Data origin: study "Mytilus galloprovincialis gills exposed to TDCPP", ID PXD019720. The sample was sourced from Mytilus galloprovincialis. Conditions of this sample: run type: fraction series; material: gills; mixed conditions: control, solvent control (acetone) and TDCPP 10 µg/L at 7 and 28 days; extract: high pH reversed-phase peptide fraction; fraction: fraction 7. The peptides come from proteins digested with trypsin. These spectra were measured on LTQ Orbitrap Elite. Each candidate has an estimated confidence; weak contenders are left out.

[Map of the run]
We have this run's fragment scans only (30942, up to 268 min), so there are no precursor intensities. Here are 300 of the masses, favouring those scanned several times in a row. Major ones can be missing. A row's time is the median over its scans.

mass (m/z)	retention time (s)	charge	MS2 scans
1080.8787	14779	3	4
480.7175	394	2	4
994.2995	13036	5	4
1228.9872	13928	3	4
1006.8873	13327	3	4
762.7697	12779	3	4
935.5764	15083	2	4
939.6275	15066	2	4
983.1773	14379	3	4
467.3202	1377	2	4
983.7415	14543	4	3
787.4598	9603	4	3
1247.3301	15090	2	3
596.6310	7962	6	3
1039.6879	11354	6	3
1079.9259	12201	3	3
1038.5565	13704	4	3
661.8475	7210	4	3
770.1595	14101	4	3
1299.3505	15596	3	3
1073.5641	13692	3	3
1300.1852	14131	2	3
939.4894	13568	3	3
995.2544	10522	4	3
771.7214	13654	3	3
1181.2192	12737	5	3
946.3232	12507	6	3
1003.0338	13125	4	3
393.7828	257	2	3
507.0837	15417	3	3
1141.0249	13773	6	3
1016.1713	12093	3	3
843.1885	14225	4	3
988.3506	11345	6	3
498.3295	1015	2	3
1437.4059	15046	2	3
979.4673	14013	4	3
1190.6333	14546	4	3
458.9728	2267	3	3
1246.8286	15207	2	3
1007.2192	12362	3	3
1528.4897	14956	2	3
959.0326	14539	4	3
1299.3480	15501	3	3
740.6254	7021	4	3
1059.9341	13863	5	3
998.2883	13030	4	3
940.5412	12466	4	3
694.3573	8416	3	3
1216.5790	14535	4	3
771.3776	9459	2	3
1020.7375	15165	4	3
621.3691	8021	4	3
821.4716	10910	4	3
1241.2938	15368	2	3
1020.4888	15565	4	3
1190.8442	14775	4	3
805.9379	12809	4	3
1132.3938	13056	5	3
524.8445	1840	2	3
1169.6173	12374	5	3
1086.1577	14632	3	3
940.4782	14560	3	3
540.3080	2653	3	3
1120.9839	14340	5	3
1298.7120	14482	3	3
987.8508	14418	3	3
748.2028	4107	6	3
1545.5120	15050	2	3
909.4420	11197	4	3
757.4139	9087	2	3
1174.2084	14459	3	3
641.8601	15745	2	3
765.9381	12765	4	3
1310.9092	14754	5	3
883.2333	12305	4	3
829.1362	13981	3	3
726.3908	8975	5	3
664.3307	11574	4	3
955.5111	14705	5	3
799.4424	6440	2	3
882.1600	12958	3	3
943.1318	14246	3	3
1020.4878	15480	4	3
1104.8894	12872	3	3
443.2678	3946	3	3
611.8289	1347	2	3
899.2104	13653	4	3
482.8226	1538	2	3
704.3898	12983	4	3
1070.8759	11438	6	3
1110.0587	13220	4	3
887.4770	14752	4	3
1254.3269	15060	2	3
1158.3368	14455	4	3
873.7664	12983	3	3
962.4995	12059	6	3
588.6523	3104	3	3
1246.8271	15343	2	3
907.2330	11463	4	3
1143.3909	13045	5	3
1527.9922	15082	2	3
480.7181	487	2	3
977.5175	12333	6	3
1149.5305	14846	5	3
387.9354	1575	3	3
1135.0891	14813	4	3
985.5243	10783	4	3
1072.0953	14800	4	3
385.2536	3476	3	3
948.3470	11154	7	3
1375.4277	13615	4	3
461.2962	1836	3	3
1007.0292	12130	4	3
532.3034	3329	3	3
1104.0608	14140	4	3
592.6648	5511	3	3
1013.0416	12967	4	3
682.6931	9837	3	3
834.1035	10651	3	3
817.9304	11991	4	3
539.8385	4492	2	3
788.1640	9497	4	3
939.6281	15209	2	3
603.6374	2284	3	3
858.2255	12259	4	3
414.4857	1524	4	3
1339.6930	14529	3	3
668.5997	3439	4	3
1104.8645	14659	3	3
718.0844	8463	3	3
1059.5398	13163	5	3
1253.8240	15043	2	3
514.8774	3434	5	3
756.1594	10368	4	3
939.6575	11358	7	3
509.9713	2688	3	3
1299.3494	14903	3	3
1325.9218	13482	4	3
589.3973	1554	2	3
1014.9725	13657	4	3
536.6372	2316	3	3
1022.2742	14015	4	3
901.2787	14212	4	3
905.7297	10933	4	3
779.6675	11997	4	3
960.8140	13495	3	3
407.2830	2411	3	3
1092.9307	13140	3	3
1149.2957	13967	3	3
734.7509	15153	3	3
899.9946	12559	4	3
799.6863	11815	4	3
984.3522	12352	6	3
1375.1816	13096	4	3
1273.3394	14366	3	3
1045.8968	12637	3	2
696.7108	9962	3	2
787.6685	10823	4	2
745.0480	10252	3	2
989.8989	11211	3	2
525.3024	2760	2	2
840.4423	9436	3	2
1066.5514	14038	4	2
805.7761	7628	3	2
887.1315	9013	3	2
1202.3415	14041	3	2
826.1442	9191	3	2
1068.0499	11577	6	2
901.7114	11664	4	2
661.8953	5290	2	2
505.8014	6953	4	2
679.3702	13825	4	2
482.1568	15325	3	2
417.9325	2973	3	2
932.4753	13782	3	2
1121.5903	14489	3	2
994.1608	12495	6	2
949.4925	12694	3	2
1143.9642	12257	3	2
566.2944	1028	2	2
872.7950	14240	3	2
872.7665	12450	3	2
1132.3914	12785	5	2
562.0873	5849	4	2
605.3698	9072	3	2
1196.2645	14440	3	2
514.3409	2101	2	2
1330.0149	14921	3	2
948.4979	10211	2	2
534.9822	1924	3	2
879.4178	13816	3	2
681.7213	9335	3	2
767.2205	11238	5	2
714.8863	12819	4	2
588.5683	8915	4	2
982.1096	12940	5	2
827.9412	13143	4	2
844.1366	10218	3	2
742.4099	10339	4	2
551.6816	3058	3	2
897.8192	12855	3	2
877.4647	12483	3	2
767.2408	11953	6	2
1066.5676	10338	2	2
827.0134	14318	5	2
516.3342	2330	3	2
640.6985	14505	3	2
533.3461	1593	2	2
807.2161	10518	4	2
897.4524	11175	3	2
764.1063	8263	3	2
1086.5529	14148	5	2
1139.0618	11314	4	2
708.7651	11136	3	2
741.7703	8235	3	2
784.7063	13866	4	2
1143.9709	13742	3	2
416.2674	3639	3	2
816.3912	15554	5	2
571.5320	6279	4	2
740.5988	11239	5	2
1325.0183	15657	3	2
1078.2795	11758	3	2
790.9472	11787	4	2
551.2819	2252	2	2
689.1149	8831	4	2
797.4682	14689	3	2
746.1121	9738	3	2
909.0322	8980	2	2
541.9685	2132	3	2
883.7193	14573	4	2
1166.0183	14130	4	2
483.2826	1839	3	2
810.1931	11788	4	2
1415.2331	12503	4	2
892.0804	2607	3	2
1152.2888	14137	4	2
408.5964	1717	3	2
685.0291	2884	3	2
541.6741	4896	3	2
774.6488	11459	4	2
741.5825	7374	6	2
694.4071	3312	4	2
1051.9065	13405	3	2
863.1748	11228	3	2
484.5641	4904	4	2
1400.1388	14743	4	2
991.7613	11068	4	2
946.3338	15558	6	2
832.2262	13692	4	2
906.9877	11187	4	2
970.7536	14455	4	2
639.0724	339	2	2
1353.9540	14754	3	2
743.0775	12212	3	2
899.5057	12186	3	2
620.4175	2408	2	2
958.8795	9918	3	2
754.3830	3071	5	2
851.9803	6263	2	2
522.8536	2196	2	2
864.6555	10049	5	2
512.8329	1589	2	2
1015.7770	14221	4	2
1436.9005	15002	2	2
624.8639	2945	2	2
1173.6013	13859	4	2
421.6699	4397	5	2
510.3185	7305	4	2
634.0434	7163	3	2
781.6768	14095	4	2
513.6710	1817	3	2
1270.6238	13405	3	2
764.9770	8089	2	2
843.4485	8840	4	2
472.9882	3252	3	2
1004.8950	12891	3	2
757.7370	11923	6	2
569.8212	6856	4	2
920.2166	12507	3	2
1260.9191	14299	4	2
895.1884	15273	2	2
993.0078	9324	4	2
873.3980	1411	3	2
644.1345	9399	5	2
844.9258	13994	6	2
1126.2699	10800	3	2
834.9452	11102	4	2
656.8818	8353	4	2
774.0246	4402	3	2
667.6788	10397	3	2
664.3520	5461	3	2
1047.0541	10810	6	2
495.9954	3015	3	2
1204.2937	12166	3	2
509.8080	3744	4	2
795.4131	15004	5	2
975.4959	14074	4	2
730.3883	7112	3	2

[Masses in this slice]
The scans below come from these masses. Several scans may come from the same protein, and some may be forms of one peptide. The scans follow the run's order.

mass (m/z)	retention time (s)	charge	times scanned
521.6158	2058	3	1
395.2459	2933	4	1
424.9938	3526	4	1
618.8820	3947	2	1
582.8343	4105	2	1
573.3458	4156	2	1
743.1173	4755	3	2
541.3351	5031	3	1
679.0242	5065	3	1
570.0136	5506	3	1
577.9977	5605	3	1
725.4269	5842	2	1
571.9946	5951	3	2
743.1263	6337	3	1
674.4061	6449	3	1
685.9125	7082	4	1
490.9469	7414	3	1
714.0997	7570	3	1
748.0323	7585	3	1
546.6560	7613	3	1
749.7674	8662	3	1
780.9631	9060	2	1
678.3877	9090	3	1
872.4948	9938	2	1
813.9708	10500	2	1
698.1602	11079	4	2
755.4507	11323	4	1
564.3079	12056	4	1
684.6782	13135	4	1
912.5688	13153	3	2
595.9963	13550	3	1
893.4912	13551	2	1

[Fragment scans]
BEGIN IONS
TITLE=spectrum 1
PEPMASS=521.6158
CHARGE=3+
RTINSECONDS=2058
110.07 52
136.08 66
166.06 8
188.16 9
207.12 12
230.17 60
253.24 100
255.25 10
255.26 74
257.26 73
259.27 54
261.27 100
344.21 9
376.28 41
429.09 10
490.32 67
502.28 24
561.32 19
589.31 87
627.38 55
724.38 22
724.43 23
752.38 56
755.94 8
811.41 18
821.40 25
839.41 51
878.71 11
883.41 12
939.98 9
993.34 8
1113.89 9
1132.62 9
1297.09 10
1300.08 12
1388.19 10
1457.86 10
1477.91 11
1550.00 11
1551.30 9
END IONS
Sequence: (tmt)-NTGSYSPHNK(tmt) (prob. 99%)
From: Enhancer of rudimentary homolog (MGAL_10B045026, A0A8B6H5I3)
Explained peaks: 110.07 [immonium H]; 136.08 [immonium Y]; 230.17 [cleaved tag]; 344.21 [b1]; 376.28 [y1]; 490.32 [y2]; 502.28 [b3]; 561.32 [a4]; 589.31 [b4]; 627.38 [y3]; 724.38 [a5]; 724.43 [y4]; 752.38 [b5]; 811.41 [a6]; 821.40 [b6-H2O]; 839.41 [b6]

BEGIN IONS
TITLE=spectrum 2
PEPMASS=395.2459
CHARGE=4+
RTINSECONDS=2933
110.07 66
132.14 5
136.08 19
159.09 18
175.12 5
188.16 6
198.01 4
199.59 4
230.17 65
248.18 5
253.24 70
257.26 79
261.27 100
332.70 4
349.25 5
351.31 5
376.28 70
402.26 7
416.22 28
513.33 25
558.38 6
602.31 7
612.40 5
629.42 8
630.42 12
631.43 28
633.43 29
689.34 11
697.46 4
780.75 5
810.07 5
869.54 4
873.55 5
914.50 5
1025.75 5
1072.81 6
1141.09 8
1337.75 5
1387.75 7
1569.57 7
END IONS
Sequence: (tmt)-K(tmt)ESYVHK(tmt) (prob. 98%)
From: Protein mago nashi (MGAL_10B044134, A0A8B6DB10)
Explained peaks: 110.07 [immonium H]; 136.08 [immonium Y]; 230.17 [cleaved tag]; 376.28 [y1]; 402.26 [b3++]; 513.33 [y2]; 612.40 [y3]

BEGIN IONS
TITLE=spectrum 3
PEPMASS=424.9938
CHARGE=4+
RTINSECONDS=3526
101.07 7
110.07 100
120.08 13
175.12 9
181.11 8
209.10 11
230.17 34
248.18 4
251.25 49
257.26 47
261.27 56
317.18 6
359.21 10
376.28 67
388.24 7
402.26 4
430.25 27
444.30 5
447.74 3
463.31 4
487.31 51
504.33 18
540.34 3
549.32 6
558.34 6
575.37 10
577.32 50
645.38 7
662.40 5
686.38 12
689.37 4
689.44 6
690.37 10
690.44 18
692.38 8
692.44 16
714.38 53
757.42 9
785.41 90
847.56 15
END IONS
Sequence: (tmt)-EAFHAHLSAQK(tmt) (prob. 99%)
From: BEACH-type PH domain-containing protein (MGAL_10B016791, A0A8B6HF22)
Explained peaks: 101.07 [immonium Q]; 110.07 [immonium H]; 120.08 [immonium F]; 181.11 [internal HA-CO]; 209.10 [internal HA]; 230.17 [cleaved tag]; 359.21 [b1]; 376.28 [y1]; 402.26 [a2]; 430.25 [b2]; 487.31 [y2-NH3]; 504.33 [y2]; 549.32 [a3]; 558.34 [y3-NH3]; 575.37 [y3]; 577.32 [b3]; 645.38 [y4-NH3]; 662.40 [y4]; 686.38 [a4]; 714.38 [b4]; 757.42 [a5]; 785.41 [b5]

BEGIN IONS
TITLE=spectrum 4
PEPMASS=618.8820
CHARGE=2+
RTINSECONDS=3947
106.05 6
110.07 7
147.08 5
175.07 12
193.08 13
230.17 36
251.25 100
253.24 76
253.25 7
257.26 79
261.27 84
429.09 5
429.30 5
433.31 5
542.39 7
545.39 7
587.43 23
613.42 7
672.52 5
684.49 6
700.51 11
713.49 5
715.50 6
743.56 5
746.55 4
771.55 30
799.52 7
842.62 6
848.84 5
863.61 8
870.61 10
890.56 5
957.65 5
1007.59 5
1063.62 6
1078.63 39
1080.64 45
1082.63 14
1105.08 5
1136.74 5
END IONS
Sequence: (tmt)-K(tmt)LAVSSSS (prob. 99%)
From: Protein transport protein SEC23 (MGAL_10B000911, A0A8B6BZ28)
Explained peaks: 106.05 [y1]; 175.07 [y2-H2O]; 193.08 [y2]; 230.17 [cleaved tag]; 587.43 [b1]; 672.52 [a2]; 700.51 [b2]; 743.56 [a3]; 771.55 [b3]; 842.62 [a4]; 870.61 [b4]; 957.65 [b5]

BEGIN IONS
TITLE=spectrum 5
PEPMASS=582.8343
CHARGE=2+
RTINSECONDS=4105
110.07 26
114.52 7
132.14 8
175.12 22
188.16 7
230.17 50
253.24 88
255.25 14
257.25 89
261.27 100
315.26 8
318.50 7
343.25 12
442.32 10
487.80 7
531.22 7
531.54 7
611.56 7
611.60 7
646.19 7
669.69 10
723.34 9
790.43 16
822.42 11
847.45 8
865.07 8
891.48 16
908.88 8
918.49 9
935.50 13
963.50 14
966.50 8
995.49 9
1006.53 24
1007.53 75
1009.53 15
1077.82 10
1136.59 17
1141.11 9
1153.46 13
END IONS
Sequence: (tmt)-LVC(cam)TSTVR (prob. 90%)
From: BEACH-type PH domain-containing protein (MGAL_10B016791, A0A8B6HF22)
Explained peaks: 175.12 [y1]; 230.17 [cleaved tag]; 315.26 [a1]; 343.25 [b1]; 442.32 [b2]; 723.34 [y6]; 790.43 [b5]; 822.42 [y7]; 891.48 [b6]

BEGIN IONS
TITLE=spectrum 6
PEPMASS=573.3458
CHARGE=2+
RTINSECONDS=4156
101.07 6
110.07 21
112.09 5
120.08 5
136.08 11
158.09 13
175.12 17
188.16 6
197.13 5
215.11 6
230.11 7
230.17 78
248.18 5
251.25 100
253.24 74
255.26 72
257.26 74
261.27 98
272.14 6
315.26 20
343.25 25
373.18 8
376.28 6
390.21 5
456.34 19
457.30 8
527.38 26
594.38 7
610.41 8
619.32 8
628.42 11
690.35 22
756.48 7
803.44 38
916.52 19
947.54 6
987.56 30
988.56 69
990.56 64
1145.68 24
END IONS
Sequence: (tmt)-LLATQTGGR (prob. 99%)
From: VWFA domain-containing protein (MGAL_10B062745, A0A8B6BTV5)
Explained peaks: 101.07 [immonium Q]; 112.09 [immonium R-NH3]; 158.09 [y1-NH3]; 175.12 [y1]; 215.11 [y2-NH3]; 230.17 [cleaved tag]; 272.14 [y3-NH3]; 315.26 [a1]; 343.25 [b1]; 373.18 [y4-NH3]; 390.21 [y4]; 456.34 [b2]; 527.38 [b3]; 610.41 [b4-H2O]; 619.32 [y6]; 628.42 [b4]; 690.35 [y7]; 756.48 [b5]; 803.44 [y8]; 1145.68 [precursor]

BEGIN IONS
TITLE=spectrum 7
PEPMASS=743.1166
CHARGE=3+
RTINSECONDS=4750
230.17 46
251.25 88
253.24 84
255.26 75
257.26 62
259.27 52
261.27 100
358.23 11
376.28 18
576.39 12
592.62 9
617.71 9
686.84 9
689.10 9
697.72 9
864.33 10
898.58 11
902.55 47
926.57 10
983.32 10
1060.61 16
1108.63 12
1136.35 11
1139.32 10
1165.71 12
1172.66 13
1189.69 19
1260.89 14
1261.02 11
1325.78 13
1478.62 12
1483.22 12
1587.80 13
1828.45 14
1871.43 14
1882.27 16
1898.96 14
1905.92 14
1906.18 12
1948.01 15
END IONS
Sequence: (tmt)-GAPNK(tmt)LQSAPTQTVK(tmt) (prob. 90%)
From: Fragile X mental retardation protein (MGAL_10B073588, A0A8B6G7G7)
Explained peaks: 230.17 [cleaved tag]; 358.23 [b2]; 376.28 [y1]; 576.39 [y3]; 898.58 [a5]; 902.55 [y6]; 926.57 [b5]; 1060.61 [y8]; 1325.78 [b9]

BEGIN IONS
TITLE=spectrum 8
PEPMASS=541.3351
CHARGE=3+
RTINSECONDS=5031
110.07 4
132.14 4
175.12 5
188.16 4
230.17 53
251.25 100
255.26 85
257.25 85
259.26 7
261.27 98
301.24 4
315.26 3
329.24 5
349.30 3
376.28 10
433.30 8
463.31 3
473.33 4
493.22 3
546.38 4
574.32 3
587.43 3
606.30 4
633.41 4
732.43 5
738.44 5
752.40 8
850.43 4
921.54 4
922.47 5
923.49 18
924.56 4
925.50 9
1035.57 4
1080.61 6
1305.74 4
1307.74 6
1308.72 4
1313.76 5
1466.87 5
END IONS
Sequence: (tmt)-K(tmt)LC(cam)ESLGK(tmt) (prob. 90%)
From: Coiled-coil domain-containing protein 171 (MGAL_10B033415, A0A8B6FZ96)
Explained peaks: 230.17 [cleaved tag]; 376.28 [y1]; 433.30 [y2]; 546.38 [y3]; 587.43 [b1]; 633.41 [y4]; 1035.57 [y7]

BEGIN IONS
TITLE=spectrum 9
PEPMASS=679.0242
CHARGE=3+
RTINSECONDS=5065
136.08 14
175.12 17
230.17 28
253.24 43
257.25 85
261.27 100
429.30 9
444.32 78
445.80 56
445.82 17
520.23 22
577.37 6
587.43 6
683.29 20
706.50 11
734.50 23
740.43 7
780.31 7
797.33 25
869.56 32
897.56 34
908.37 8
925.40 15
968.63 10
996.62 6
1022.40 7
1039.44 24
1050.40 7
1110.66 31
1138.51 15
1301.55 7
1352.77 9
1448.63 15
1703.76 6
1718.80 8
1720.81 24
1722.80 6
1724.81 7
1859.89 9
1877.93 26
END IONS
Sequence: (tmt)-K(tmt)FYVNQNYGGC(cam)AR (prob. 99%)
From: Uncharacterized protein (MGAL_10B020783, A0A8B6FSK2)
Explained peaks: 136.08 [immonium Y]; 175.12 [y1]; 230.17 [cleaved tag]; 520.23 [y5]; 587.43 [b1]; 683.29 [y6]; 706.50 [a2]; 734.50 [b2]; 780.31 [y7-NH3]; 797.33 [y7]; 869.56 [a3]; 897.56 [b3]; 908.37 [y8-NH3]; 925.40 [y8]; 968.63 [a4]; 996.62 [b4]; 1022.40 [y9-NH3]; 1039.44 [y9]; 1110.66 [b5]; 1138.51 [y10]; 1352.77 [b7]; 1448.63 [y12]

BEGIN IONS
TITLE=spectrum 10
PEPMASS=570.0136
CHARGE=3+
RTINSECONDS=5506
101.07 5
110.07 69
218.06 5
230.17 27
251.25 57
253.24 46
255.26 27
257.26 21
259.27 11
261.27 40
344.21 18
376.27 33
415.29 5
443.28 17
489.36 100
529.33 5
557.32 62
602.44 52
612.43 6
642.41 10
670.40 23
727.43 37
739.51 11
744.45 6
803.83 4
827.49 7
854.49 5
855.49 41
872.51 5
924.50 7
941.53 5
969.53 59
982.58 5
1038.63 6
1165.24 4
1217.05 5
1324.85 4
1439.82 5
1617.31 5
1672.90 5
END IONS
Sequence: (tmt)-NVNLGQNHILK(tmt) (prob. 99%)
From: Putative C1q domain containing protein MgC1q11 (MgC1q11, F0V448)
Explained peaks: 101.07 [immonium Q]; 110.07 [immonium H]; 230.17 [cleaved tag]; 344.21 [b1]; 376.27 [y1]; 415.29 [a2]; 443.28 [b2]; 489.36 [y2]; 529.33 [a3]; 557.32 [b3]; 602.44 [y3]; 642.41 [a4]; 670.40 [b4]; 727.43 [b5]; 739.51 [y4]; 827.49 [a6]; 855.49 [b6]; 941.53 [a7]; 969.53 [b7]; 1038.63 [y7]

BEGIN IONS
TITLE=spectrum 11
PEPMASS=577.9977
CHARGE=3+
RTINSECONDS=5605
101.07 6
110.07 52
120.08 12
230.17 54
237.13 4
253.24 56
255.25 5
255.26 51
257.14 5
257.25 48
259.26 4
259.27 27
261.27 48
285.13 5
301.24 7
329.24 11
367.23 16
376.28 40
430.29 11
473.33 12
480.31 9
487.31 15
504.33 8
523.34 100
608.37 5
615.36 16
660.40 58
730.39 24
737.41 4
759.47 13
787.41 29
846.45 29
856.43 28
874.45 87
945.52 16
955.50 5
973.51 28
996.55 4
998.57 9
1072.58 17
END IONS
Sequence: (tmt)-VTGQDGSVVHFK(tmt) (prob. 99%)
From: Small ubiquitin-related modifier (MGAL_10B028071, A0A8B6BTU3)
Explained peaks: 101.07 [immonium Q]; 110.07 [immonium H]; 120.08 [immonium F]; 230.17 [cleaved tag]; 237.13 [internal VH]; 257.14 [internal HF-CO]; 285.13 [internal HF]; 301.24 [a1]; 329.24 [b1]; 376.28 [y1]; 430.29 [b2]; 487.31 [b3]; 523.34 [y2]; 615.36 [b4]; 660.40 [y3]; 730.39 [b5]; 759.47 [y4]; 787.41 [b6]; 846.45 [a7]; 856.43 [b7-H2O]; 874.45 [b7]; 945.52 [a8]; 955.50 [b8-H2O]; 973.51 [b8]; 1072.58 [b9]

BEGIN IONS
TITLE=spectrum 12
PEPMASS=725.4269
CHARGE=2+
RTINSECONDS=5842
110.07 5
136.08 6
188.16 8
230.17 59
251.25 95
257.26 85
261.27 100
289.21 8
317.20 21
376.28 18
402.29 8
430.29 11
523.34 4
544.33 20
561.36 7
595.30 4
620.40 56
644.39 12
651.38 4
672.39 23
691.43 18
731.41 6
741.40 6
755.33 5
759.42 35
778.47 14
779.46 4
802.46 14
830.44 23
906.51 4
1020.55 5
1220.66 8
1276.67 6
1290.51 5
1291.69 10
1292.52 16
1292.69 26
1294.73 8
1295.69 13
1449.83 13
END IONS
Sequence: (tmt)-SLNQSAPFK(tmt) (prob. 99%)
From: Fragile X mental retardation protein (MGAL_10B073588, A0A8B6G7G7)
Explained peaks: 230.17 [cleaved tag]; 289.21 [a1]; 317.20 [b1]; 376.28 [y1]; 402.29 [a2]; 430.29 [b2]; 523.34 [y2]; 544.33 [b3]; 620.40 [y3]; 644.39 [a4]; 672.39 [b4]; 691.43 [y4]; 759.42 [b5]; 778.47 [y5]

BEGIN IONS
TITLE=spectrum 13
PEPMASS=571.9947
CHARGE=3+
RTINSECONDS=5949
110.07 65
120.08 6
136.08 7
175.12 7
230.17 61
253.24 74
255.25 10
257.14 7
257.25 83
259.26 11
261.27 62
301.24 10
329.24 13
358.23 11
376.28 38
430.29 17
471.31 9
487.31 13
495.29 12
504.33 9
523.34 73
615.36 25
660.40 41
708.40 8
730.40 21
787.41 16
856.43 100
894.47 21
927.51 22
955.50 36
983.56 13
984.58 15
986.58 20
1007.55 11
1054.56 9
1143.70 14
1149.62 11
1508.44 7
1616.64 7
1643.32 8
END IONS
Relative to scan 11, the neutral mass is about 18.01 Da lighter. Shared peaks include scan 11's b2, b3, b4, b5, b6, y1, y2 and y3. Shifted by that mass: that scan's b7 to 856.43, b8 to 955.50.
Sequence: (tmt)-VTGQDGS(-h2o)VVHFK(tmt) (prob. 90%)
From: Small ubiquitin-related modifier (MGAL_10B028071, A0A8B6BTU3)
Explained peaks: 110.07 [immonium H]; 120.08 [immonium F]; 230.17 [cleaved tag]; 301.24 [a1]; 329.24 [b1]; 376.28 [y1]; 430.29 [b2]; 487.31 [b3]; 523.34 [y2]; 615.36 [b4]; 660.40 [y3]; 730.40 [b5]; 787.41 [b6]; 856.43 [b7]; 927.51 [a8]; 955.50 [b8]; 984.58 [y7]

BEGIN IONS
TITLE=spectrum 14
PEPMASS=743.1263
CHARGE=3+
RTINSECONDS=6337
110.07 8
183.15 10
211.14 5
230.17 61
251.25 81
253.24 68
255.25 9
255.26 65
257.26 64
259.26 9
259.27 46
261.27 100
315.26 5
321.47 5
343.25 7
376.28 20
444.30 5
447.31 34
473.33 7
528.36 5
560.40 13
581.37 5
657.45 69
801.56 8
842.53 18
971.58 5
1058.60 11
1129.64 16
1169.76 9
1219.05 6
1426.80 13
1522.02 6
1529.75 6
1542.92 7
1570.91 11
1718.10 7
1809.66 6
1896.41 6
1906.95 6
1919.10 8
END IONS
Sequence: (tmt)-LTK(tmt)PTVASEGGAPIAK(tmt) (prob. 99%)
From: Uncharacterized protein (MGAL_10B061799, A0A8B6EIM8)
Explained peaks: 230.17 [cleaved tag]; 315.26 [a1]; 343.25 [b1]; 376.28 [y1]; 444.30 [b2]; 447.31 [y2]; 560.40 [y3]; 657.45 [y4]; 801.56 [b3]; 842.53 [y7]; 971.58 [y8]; 1058.60 [y9]; 1129.64 [y10]; 1169.76 [b7]; 1426.80 [y13]; 1542.92 [a12]; 1570.91 [b12]

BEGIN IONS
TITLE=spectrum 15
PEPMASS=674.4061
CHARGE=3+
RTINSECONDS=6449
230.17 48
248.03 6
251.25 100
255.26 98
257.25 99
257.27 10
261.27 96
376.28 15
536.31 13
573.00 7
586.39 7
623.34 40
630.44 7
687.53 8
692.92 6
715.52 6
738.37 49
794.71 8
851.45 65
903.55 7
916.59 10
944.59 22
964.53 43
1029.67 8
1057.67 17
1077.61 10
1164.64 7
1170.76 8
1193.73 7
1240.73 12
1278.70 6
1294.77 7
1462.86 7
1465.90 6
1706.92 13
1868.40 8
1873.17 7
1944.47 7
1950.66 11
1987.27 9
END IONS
Sequence: (tmt)-GK(tmt)VNSIILDSC(cam)K(tmt) (prob. 99%)
From: Adenylyl cyclase-associated protein (MGAL_10B040903, A0A8B6D2D4)
Explained peaks: 230.17 [cleaved tag]; 376.28 [y1]; 536.31 [y2]; 623.34 [y3]; 715.52 [a3]; 738.37 [y4]; 851.45 [y5]; 916.59 [a5]; 944.59 [b5]; 964.53 [y6]; 1057.67 [b6]; 1077.61 [y7]; 1164.64 [y8]; 1170.76 [b7]; 1278.70 [y9]

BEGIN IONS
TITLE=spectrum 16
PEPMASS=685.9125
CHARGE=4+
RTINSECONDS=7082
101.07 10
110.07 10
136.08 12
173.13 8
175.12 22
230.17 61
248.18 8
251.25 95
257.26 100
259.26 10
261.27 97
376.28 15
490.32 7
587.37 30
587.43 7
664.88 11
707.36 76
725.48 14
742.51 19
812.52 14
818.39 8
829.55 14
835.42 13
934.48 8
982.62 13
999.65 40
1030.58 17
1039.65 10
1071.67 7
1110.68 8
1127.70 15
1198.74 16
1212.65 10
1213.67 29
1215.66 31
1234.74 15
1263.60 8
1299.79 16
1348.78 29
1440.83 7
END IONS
Sequence: (tmt)-ENK(tmt)EAIGQLTAQGLSPIK(tmt)R (prob. 99%)
From: Ras-related C3 botulinum toxin substrate 1 (MGAL_10B085325, A0A8B6FSE7)
Explained peaks: 101.07 [immonium Q]; 175.12 [y1]; 230.17 [cleaved tag]; 248.18 [y4+++]; 664.88 [b8++]; 725.48 [y4-NH3]; 742.51 [y4]; 812.52 [y5-NH3]; 829.55 [y5]; 982.62 [y7-NH3]; 999.65 [y7]; 1030.58 [b5]; 1110.68 [y8-NH3]; 1127.70 [y8]; 1198.74 [y9]; 1299.79 [y10]
Probable second peptide in the scan: (tmt)-K(tmt)LLEEYNITAATVQPSGPHGR, charge 4, m/z 685.64; its peaks: 707.36 [y7]; 835.42 [y8]; 934.48 [y9]; 1071.67 [b5]; 1234.74 [b6]; 1348.78 [b7]

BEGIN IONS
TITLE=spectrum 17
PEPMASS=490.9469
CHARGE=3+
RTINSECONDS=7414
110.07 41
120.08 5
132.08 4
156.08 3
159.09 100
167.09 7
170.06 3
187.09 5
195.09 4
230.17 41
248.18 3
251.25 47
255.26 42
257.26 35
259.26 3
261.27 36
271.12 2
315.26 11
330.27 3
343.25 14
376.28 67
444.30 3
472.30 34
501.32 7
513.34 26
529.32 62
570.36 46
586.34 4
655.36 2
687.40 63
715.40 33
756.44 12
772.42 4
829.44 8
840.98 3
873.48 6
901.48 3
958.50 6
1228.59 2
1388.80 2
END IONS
Sequence: (tmt)-LEGWWGHK(tmt) (prob. 99%)
From: Kynureninase (KYNU, A0A8B6D2X9)
Explained peaks: 110.07 [immonium H]; 159.09 [immonium W]; 167.09 [internal GH-CO]; 195.09 [internal GH]; 230.17 [cleaved tag]; 315.26 [a1]; 343.25 [b1]; 376.28 [y1]; 444.30 [a2]; 472.30 [b2]; 501.32 [a3]; 513.34 [y2]; 529.32 [b3]; 570.36 [y3]; 687.40 [a4]; 715.40 [b4]; 756.44 [y4]; 873.48 [a5]; 901.48 [b5]; 958.50 [b6]

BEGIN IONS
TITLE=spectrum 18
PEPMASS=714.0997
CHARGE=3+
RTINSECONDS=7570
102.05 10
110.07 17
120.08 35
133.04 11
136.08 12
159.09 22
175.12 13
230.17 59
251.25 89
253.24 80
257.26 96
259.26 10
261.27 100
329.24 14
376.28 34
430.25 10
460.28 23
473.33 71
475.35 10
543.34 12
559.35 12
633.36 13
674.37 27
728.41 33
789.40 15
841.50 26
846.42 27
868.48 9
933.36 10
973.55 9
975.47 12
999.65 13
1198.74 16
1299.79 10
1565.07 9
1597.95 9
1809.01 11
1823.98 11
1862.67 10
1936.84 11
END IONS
Against scan 16, the neutral mass is about 600.34 Da lighter. The peaks in common include that scan's y1, y7, y9 and y10. Moved by the same mass: that scan's b5 to 430.25 (b2 here).
Sequence: (tmt)-EAIGQLTAQGLSPIK(tmt)R (prob. 90%)
From: Ras-related C3 botulinum toxin substrate 1 (MGAL_10B085325, A0A8B6FSE7)
Explained peaks: 102.05 [immonium E]; 175.12 [y1]; 230.17 [cleaved tag]; 430.25 [b2]; 543.34 [b3]; 728.41 [b5]; 841.50 [b6]; 999.65 [y7]; 1198.74 [y9]; 1299.79 [y10]; 1597.95 [y13]

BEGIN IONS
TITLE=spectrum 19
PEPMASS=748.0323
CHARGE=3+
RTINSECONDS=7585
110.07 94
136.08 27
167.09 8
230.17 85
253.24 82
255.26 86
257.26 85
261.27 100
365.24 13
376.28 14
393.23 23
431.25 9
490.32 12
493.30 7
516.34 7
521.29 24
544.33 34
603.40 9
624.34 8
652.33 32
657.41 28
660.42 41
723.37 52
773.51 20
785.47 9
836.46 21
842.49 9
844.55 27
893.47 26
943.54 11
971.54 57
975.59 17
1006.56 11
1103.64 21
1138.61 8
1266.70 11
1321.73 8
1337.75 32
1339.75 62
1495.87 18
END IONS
Sequence: (tmt)-GSGLLQGEHYTM(ox)FSGHYI (prob. 90%)
From: Putative C1q domain containing protein MgC1q11 (MgC1q11, F0V448)
Explained peaks: 110.07 [immonium H]; 136.08 [immonium Y]; 230.17 [cleaved tag]; 431.25 [b3]; 516.34 [a4]; 544.33 [b4]; 657.41 [b5]; 785.47 [b6]; 842.49 [b7]; 943.54 [a8]; 971.54 [b8]

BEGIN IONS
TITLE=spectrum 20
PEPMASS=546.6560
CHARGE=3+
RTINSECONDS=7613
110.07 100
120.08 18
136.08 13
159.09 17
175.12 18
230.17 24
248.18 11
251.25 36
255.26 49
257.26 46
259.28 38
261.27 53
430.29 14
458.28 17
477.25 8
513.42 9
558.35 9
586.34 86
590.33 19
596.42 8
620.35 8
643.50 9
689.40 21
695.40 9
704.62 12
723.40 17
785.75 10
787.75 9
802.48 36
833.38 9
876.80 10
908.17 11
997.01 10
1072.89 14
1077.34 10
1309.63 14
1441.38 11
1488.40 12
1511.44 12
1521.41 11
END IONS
Sequence: (tmt)-DIQHLIVLTSNR (prob. 99%)
From: Peptidase S8/S53 domain-containing protein (MGAL_10B069963, A0A8B6BU46)
Explained peaks: 110.07 [immonium H]; 175.12 [y1]; 230.17 [cleaved tag]; 430.29 [a2]; 458.28 [b2]; 477.25 [y4]; 558.35 [a3]; 586.34 [b3]; 590.33 [y5]; 689.40 [y6]; 695.40 [a4]; 723.40 [b4]; 802.48 [y7]

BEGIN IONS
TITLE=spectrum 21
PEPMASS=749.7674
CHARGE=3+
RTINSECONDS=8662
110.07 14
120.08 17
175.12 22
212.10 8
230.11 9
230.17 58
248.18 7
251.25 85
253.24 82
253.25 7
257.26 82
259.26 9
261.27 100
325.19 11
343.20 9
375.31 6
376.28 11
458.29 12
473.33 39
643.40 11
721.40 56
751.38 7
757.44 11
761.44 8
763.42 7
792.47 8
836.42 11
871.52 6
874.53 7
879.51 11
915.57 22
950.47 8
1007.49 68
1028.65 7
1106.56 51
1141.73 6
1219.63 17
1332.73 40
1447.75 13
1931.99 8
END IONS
Sequence: (tmt)-NK(tmt)VDLIVGNDGAFSAIR (prob. 99%)
From: Kynurenine 3-monooxygenase (KMO, A0A8B6GCU5)
Explained peaks: 120.08 [immonium F]; 175.12 [y1]; 230.17 [cleaved tag]; 458.29 [b4++]; 721.40 [y7]; 836.42 [y8]; 915.57 [b4]; 950.47 [y9]; 1007.49 [y10]; 1028.65 [b5]; 1106.56 [y11]; 1141.73 [b6]; 1219.63 [y12]; 1332.73 [y13]; 1447.75 [y14]

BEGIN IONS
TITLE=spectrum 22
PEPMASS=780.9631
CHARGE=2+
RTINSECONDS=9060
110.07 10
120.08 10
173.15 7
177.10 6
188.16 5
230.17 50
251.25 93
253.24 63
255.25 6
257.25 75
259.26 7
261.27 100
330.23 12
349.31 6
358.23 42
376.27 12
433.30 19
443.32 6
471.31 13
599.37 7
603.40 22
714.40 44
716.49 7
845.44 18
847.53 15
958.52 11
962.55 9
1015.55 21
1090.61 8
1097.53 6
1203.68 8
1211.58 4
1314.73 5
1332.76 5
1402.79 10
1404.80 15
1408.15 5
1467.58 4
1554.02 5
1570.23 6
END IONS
Sequence: (tmt)-QIQDMLGIGK(tmt) (prob. 99%)
From: Protein transport protein SEC23 (MGAL_10B000911, A0A8B6BZ28)
Explained peaks: 230.17 [cleaved tag]; 330.23 [a1]; 358.23 [b1]; 376.27 [y1]; 433.30 [y2]; 443.32 [a2]; 471.31 [b2]; 599.37 [b3]; 603.40 [y4]; 714.40 [b4]; 716.49 [y5]; 845.44 [b5]; 847.53 [y6]; 958.52 [b6]; 962.55 [y7]; 1015.55 [b7]; 1090.61 [y8]; 1203.68 [y9]

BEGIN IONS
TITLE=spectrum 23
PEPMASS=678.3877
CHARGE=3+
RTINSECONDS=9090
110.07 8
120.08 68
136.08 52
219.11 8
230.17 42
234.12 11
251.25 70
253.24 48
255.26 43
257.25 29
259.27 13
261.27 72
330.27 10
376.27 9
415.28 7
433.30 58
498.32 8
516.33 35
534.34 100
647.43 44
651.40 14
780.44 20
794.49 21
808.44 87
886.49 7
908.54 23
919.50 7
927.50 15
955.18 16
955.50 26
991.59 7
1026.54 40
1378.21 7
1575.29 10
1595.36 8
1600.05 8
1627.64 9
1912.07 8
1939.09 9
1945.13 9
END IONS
Sequence: K(tmt)GTYEFAVNFITGK(tmt) (prob. 98%)
From: Putative C1q domain containing protein MgC1q11 (MgC1q11, F0V448)
Explained peaks: 120.08 [immonium F]; 136.08 [immonium Y]; 219.11 [internal FA]; 230.17 [cleaved tag]; 330.27 [a1]; 376.27 [y1]; 415.28 [b2]; 433.30 [y2]; 498.32 [b3-H2O]; 516.33 [b3]; 534.34 [y3]; 647.43 [y4]; 780.44 [a5]; 794.49 [y5]; 808.44 [b5]; 908.54 [y6]; 955.50 [b6]; 1026.54 [b7]

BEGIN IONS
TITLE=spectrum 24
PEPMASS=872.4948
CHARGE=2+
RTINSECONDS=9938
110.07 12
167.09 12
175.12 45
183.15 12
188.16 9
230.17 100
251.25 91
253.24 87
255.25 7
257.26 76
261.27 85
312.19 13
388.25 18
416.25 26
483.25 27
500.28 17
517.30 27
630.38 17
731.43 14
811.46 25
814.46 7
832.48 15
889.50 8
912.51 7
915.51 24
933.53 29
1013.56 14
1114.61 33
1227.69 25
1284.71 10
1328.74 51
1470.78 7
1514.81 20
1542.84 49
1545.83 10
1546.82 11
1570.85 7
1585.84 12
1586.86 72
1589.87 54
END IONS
Sequence: (tmt)-WTLTTTPITPLDR (prob. 99%)
From: Uncharacterized protein (MGAL_10B083560, A0A8B6CHE2)
Explained peaks: 175.12 [y1]; 230.17 [cleaved tag]; 312.19 [internal TPI]; 388.25 [a1]; 416.25 [b1]; 483.25 [y4-NH3]; 500.28 [y4]; 517.30 [b2]; 630.38 [b3]; 731.43 [b4]; 811.46 [y7]; 814.46 [b5-H2O]; 832.48 [b5]; 912.51 [y8]; 915.51 [b6-H2O]; 933.53 [b6]; 1013.56 [y9]; 1114.61 [y10]; 1227.69 [y11]; 1328.74 [y12]

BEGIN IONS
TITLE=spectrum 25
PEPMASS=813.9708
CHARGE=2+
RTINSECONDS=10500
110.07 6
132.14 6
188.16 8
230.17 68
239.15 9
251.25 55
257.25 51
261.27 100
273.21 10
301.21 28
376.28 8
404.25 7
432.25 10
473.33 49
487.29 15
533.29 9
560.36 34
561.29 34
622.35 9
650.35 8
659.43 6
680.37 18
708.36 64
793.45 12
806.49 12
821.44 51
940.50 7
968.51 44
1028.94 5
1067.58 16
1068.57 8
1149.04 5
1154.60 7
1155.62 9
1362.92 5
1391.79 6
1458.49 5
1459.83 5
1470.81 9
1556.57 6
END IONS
Sequence: (tmt)-AMEFIFVSPK(tmt) (prob. 99%)
From: Alpha-D-galactose-binding lectin (B3EWR1)
Explained peaks: 230.17 [cleaved tag]; 273.21 [a1]; 301.21 [b1]; 376.28 [y1]; 404.25 [a2]; 432.25 [b2]; 473.33 [y2]; 533.29 [a3]; 560.36 [y3]; 561.29 [b3]; 659.43 [y4]; 680.37 [a4]; 708.36 [b4]; 793.45 [a5]; 806.49 [y5]; 821.44 [b5]; 968.51 [b6]; 1067.58 [b7]; 1154.60 [b8]

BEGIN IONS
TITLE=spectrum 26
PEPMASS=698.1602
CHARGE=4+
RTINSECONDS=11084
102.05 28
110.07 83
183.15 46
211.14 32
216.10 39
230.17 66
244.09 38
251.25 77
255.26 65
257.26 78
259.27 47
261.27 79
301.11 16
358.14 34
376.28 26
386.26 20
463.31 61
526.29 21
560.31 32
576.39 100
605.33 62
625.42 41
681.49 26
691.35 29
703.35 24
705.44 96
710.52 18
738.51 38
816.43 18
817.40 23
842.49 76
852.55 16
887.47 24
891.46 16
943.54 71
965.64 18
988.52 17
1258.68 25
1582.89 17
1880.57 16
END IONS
Sequence: NEGGLGPIK(tmt)IPLLSDITHEISK(tmt) (prob. 90%)
From: Thioredoxin peroxidase (MGAL_10B074677, A0A8B6GQK5)
Explained peaks: 102.05 [immonium E]; 110.07 [immonium H]; 183.15 [internal PI-CO]; 211.14 [internal PI]; 216.10 [a2]; 230.17 [cleaved tag]; 244.09 [b2]; 301.11 [b3]; 358.14 [b4]; 376.28 [y1]; 463.31 [y2]; 526.29 [internal PLLSD]; 576.39 [y3]; 625.42 [internal GPIK(tmt)]; 681.49 [internal PIK(tmt)I]; 705.44 [y4]; 842.49 [y5]; 943.54 [y6]; 1258.68 [y9]

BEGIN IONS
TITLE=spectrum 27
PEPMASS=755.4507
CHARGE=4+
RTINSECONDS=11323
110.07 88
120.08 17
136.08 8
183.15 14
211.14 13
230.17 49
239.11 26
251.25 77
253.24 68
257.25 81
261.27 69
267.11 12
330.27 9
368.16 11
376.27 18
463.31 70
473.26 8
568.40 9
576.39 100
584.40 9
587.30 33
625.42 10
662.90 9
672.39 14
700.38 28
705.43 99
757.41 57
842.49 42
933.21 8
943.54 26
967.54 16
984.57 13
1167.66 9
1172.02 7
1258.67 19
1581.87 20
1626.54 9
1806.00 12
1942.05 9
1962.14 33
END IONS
Relative to scan 26, this peptide measures about 229.16 Da heavier. The peaks in common include scan 26's y1, y2, y3, y4, y5, y6 and y9. Moved by the same mass: that scan's b2 to 473.26, b4 to 587.30.
Sequence: (tmt)-NEGGLGPIK(tmt)IPLLSDITHEISK(tmt) (prob. 99%)
From: Thioredoxin peroxidase (MGAL_10B074677, A0A8B6GQK5)
Explained peaks: 110.07 [immonium H]; 183.15 [internal PI-CO]; 211.14 [internal PI]; 230.17 [cleaved tag]; 239.11 [internal TH]; 267.11 [internal HE]; 368.16 [internal THE]; 376.27 [y1]; 463.31 [y2]; 473.26 [b2]; 568.40 [internal PIK(tmt)]; 576.39 [y3]; 587.30 [b4]; 625.42 [internal GPIK(tmt)]; 662.90 [b9++]; 672.39 [a5]; 700.38 [b5]; 705.43 [y4]; 757.41 [b6]; 842.49 [y5]; 943.54 [y6]; 967.54 [b8]; 1258.67 [y9]

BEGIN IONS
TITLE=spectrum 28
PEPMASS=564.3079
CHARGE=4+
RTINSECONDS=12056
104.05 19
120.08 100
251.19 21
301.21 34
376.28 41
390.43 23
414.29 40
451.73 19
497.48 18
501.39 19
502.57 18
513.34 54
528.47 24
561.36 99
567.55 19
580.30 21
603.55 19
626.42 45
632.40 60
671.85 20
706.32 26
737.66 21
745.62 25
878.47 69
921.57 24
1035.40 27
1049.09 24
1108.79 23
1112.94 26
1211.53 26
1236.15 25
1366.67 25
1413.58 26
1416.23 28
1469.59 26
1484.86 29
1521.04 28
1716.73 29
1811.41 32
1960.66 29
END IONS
Sequence: (tmt)-ALFAMDFFNDNIIHK(tmt) (prob. 99%)
From: Alpha-D-galactose-binding lectin (B3EWR1)
Explained peaks: 104.05 [immonium M]; 120.08 [immonium F]; 301.21 [b1]; 376.28 [y1]; 414.29 [b2]; 513.34 [y2]; 561.36 [b3]; 626.42 [y3]; 632.40 [b4]; 878.47 [b6]

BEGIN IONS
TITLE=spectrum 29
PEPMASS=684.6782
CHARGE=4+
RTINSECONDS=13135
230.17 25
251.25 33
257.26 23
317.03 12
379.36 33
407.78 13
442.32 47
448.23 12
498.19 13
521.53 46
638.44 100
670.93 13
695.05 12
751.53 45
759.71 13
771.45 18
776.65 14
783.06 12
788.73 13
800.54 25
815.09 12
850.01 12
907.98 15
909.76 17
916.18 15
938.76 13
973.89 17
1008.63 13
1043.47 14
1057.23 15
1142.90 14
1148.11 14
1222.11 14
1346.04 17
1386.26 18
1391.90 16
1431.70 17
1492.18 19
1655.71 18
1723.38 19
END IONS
Sequence: (tmt)-LVPVLQELLNDDK(tmt)PLTIK(tmt) (prob. 90%)
From: S-phase kinase-associated protein 1 (MGAL_10B079707, A0A8B6GBX1)
Explained peaks: 230.17 [cleaved tag]; 442.32 [b2]; 638.44 [b4]; 751.53 [b5]; 800.54 [y5]; 1008.63 [b7]

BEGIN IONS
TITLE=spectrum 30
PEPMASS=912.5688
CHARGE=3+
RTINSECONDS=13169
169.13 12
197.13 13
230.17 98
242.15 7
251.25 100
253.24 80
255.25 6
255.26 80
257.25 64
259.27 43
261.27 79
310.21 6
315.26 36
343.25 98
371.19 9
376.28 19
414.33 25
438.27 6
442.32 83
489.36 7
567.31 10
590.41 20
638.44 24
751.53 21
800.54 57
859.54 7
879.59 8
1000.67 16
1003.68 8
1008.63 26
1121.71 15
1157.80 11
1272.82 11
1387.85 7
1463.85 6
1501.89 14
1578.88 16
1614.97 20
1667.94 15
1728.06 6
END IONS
The same neutral mass as scan 29, in a different charge state. Shared peaks include scan 29's b2, b4, b5, b7 and y5.
Sequence: (tmt)-LVPVLQELLNDDK(tmt)PLTIK(tmt) (prob. 99%)
From: S-phase kinase-associated protein 1 (MGAL_10B079707, A0A8B6GBX1)
Explained peaks: 169.13 [internal VP-CO]; 197.13 [internal VP]; 230.17 [cleaved tag]; 242.15 [internal LQ]; 310.21 [internal PVL]; 315.26 [a1]; 343.25 [b1]; 371.19 [internal LQE]; 376.28 [y1]; 414.33 [a2]; 438.27 [internal PVLQ]; 442.32 [b2]; 489.36 [y2]; 567.31 [internal PVLQE]; 590.41 [y3]; 638.44 [b4]; 751.53 [b5]; 800.54 [y5]; 879.59 [b6]; 1008.63 [b7]; 1121.71 [b8]; 1157.80 [y6]; 1272.82 [y7]; 1387.85 [y8]; 1463.85 [b11]; 1501.89 [y9]; 1578.88 [b12]; 1614.97 [y10]; 1728.06 [y11]

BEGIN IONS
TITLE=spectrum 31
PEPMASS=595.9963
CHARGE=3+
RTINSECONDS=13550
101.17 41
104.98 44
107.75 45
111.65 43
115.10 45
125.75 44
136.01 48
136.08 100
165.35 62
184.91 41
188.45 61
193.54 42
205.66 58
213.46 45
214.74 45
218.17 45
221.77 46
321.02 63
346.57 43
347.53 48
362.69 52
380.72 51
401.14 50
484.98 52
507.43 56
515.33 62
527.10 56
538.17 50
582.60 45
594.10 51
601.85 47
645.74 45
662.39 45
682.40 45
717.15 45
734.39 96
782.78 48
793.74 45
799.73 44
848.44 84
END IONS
Sequence: (tmt)-DFLENYIFLAVGR (prob. 90%)
From: RNA helicase (MGAL_10B055358, A0A8B6C6W9)
Explained peaks: 136.08 [immonium Y]; 515.33 [y5]; 662.39 [y6]; 734.39 [b4]; 848.44 [b5]

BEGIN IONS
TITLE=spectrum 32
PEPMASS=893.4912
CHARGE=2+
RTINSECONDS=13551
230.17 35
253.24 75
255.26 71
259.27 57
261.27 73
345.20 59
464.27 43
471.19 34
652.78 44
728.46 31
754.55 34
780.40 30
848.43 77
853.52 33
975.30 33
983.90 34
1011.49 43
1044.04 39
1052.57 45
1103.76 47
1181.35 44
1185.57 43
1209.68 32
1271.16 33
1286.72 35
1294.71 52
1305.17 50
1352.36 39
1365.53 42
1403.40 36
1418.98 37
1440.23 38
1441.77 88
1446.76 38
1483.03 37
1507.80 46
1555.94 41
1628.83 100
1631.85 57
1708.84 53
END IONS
Sequence: (tmt)-DFLENYIFLAVGR (prob. 90%)
From: RNA helicase (MGAL_10B055358, A0A8B6C6W9)
Explained peaks: 230.17 [cleaved tag]; 345.20 [b1]; 464.27 [a2]; 848.43 [b5]; 1011.49 [b6]; 1052.57 [y9]; 1294.71 [y11]; 1441.77 [y12]

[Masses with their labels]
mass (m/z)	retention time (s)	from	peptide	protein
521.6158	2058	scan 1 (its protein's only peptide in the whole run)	(tmt)-NTGSYSPHNK(tmt)	Enhancer of rudimentary homolog (A0A8B6H5I3) (rests on one peptide)
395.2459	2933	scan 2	(tmt)-K(tmt)ESYVHK(tmt)	Protein mago nashi (A0A8B6DB10)
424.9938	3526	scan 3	(tmt)-EAFHAHLSAQK(tmt)	BEACH-type PH domain-containing protein (A0A8B6HF22)
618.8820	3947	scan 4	(tmt)-K(tmt)LAVSSSS	Protein transport protein SEC23 (A0A8B6BZ28)
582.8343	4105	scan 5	(tmt)-LVC(cam)TSTVR	BEACH-type PH domain-containing protein (A0A8B6HF22)
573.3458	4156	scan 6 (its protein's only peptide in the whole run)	(tmt)-LLATQTGGR	VWFA domain-containing protein (A0A8B6BTV5) (rests on one peptide)
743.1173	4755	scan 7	(tmt)-GAPNK(tmt)LQSAPTQTVK(tmt)	Fragile X mental retardation protein (A0A8B6G7G7)
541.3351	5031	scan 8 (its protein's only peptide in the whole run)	(tmt)-K(tmt)LC(cam)ESLGK(tmt)	Coiled-coil domain-containing protein 171 (A0A8B6FZ96) (rests on one peptide)
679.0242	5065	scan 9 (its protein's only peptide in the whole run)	(tmt)-K(tmt)FYVNQNYGGC(cam)AR	Uncharacterized protein (A0A8B6FSK2) (rests on one peptide)
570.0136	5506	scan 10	(tmt)-NVNLGQNHILK(tmt)	MgC1q11
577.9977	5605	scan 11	(tmt)-VTGQDGSVVHFK(tmt)	Small ubiquitin-related modifier (A0A8B6BTU3)
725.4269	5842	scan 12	(tmt)-SLNQSAPFK(tmt)	Fragile X mental retardation protein (A0A8B6G7G7)
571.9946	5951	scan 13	(tmt)-VTGQDGS(-h2o)VVHFK(tmt)	Small ubiquitin-related modifier (A0A8B6BTU3)
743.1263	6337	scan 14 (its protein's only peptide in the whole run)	(tmt)-LTK(tmt)PTVASEGGAPIAK(tmt)	Uncharacterized protein (A0A8B6EIM8) (rests on one peptide)
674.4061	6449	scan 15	(tmt)-GK(tmt)VNSIILDSC(cam)K(tmt)	Adenylyl cyclase-associated protein (A0A8B6D2D4)
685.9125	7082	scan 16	(tmt)-ENK(tmt)EAIGQLTAQGLSPIK(tmt)R	Ras-related C3 botulinum toxin substrate 1 (A0A8B6FSE7)
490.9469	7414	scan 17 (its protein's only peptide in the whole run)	(tmt)-LEGWWGHK(tmt)	KYNU (rests on one peptide)
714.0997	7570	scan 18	(tmt)-EAIGQLTAQGLSPIK(tmt)R	Ras-related C3 botulinum toxin substrate 1 (A0A8B6FSE7)
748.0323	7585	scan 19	(tmt)-GSGLLQGEHYTM(ox)FSGHYI	MgC1q11
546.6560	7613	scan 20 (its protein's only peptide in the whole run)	(tmt)-DIQHLIVLTSNR	Peptidase S8/S53 domain-containing protein (A0A8B6BU46) (rests on one peptide)
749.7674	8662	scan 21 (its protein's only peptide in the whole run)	(tmt)-NK(tmt)VDLIVGNDGAFSAIR	KMO (rests on one peptide)
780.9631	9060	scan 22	(tmt)-QIQDMLGIGK(tmt)	Protein transport protein SEC23 (A0A8B6BZ28)
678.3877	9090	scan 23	K(tmt)GTYEFAVNFITGK(tmt)	MgC1q11
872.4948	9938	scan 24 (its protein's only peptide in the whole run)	(tmt)-WTLTTTPITPLDR	Uncharacterized protein (A0A8B6CHE2) (rests on one peptide)
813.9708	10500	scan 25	(tmt)-AMEFIFVSPK(tmt)	Alpha-D-galactose-binding lectin (B3EWR1)
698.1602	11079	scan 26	NEGGLGPIK(tmt)IPLLSDITHEISK(tmt)	Thioredoxin peroxidase (A0A8B6GQK5)
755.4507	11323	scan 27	(tmt)-NEGGLGPIK(tmt)IPLLSDITHEISK(tmt)	Thioredoxin peroxidase (A0A8B6GQK5)
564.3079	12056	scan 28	(tmt)-ALFAMDFFNDNIIHK(tmt)	Alpha-D-galactose-binding lectin (B3EWR1)
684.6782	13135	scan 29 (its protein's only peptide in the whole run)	(tmt)-LVPVLQELLNDDK(tmt)PLTIK(tmt)	S-phase kinase-associated protein 1 (A0A8B6GBX1) (rests on one peptide)
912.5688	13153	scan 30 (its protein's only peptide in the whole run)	(tmt)-LVPVLQELLNDDK(tmt)PLTIK(tmt)	S-phase kinase-associated protein 1 (A0A8B6GBX1) (rests on one peptide)
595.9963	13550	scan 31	(tmt)-DFLENYIFLAVGR	RNA helicase (A0A8B6C6W9)
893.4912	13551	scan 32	(tmt)-DFLENYIFLAVGR	RNA helicase (A0A8B6C6W9)

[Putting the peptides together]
- Scans 3 and 5: 2 peptides of BEACH-type PH domain-containing protein (MGAL_10B016791, A0A8B6HF22). These scans cover residues 1201-1208 and 1792-1802 of its 1906 residues.
- Scans 4 and 22: 2 peptides of Protein transport protein SEC23 (MGAL_10B000911, A0A8B6BZ28). These scans cover residues 199-208 and 776-783 of its 783 residues.
- Scans 7 and 12: 2 peptides of Fragile X mental retardation protein (MGAL_10B073588, A0A8B6G7G7). These scans cover residues 117-125 and 584-598 of its 681 residues.
- Scans 10, 19 and 23: 3 peptides of Putative C1q domain containing protein MgC1q11 (MgC1q11, F0V448). These scans cover residues 65-75, 99-112 and 162-179 of its 179 residues.
- Scans 16 and 18: 2 peptides of Ras-related C3 botulinum toxin substrate 1 (MGAL_10B085325, A0A8B6FSE7). These scans cover residues 124-142 of its 195 residues.
- Scans 25 and 28: 2 peptides of Alpha-D-galactose-binding lectin (B3EWR1). These scans cover residues 125-139 and 168-177 of its 187 residues.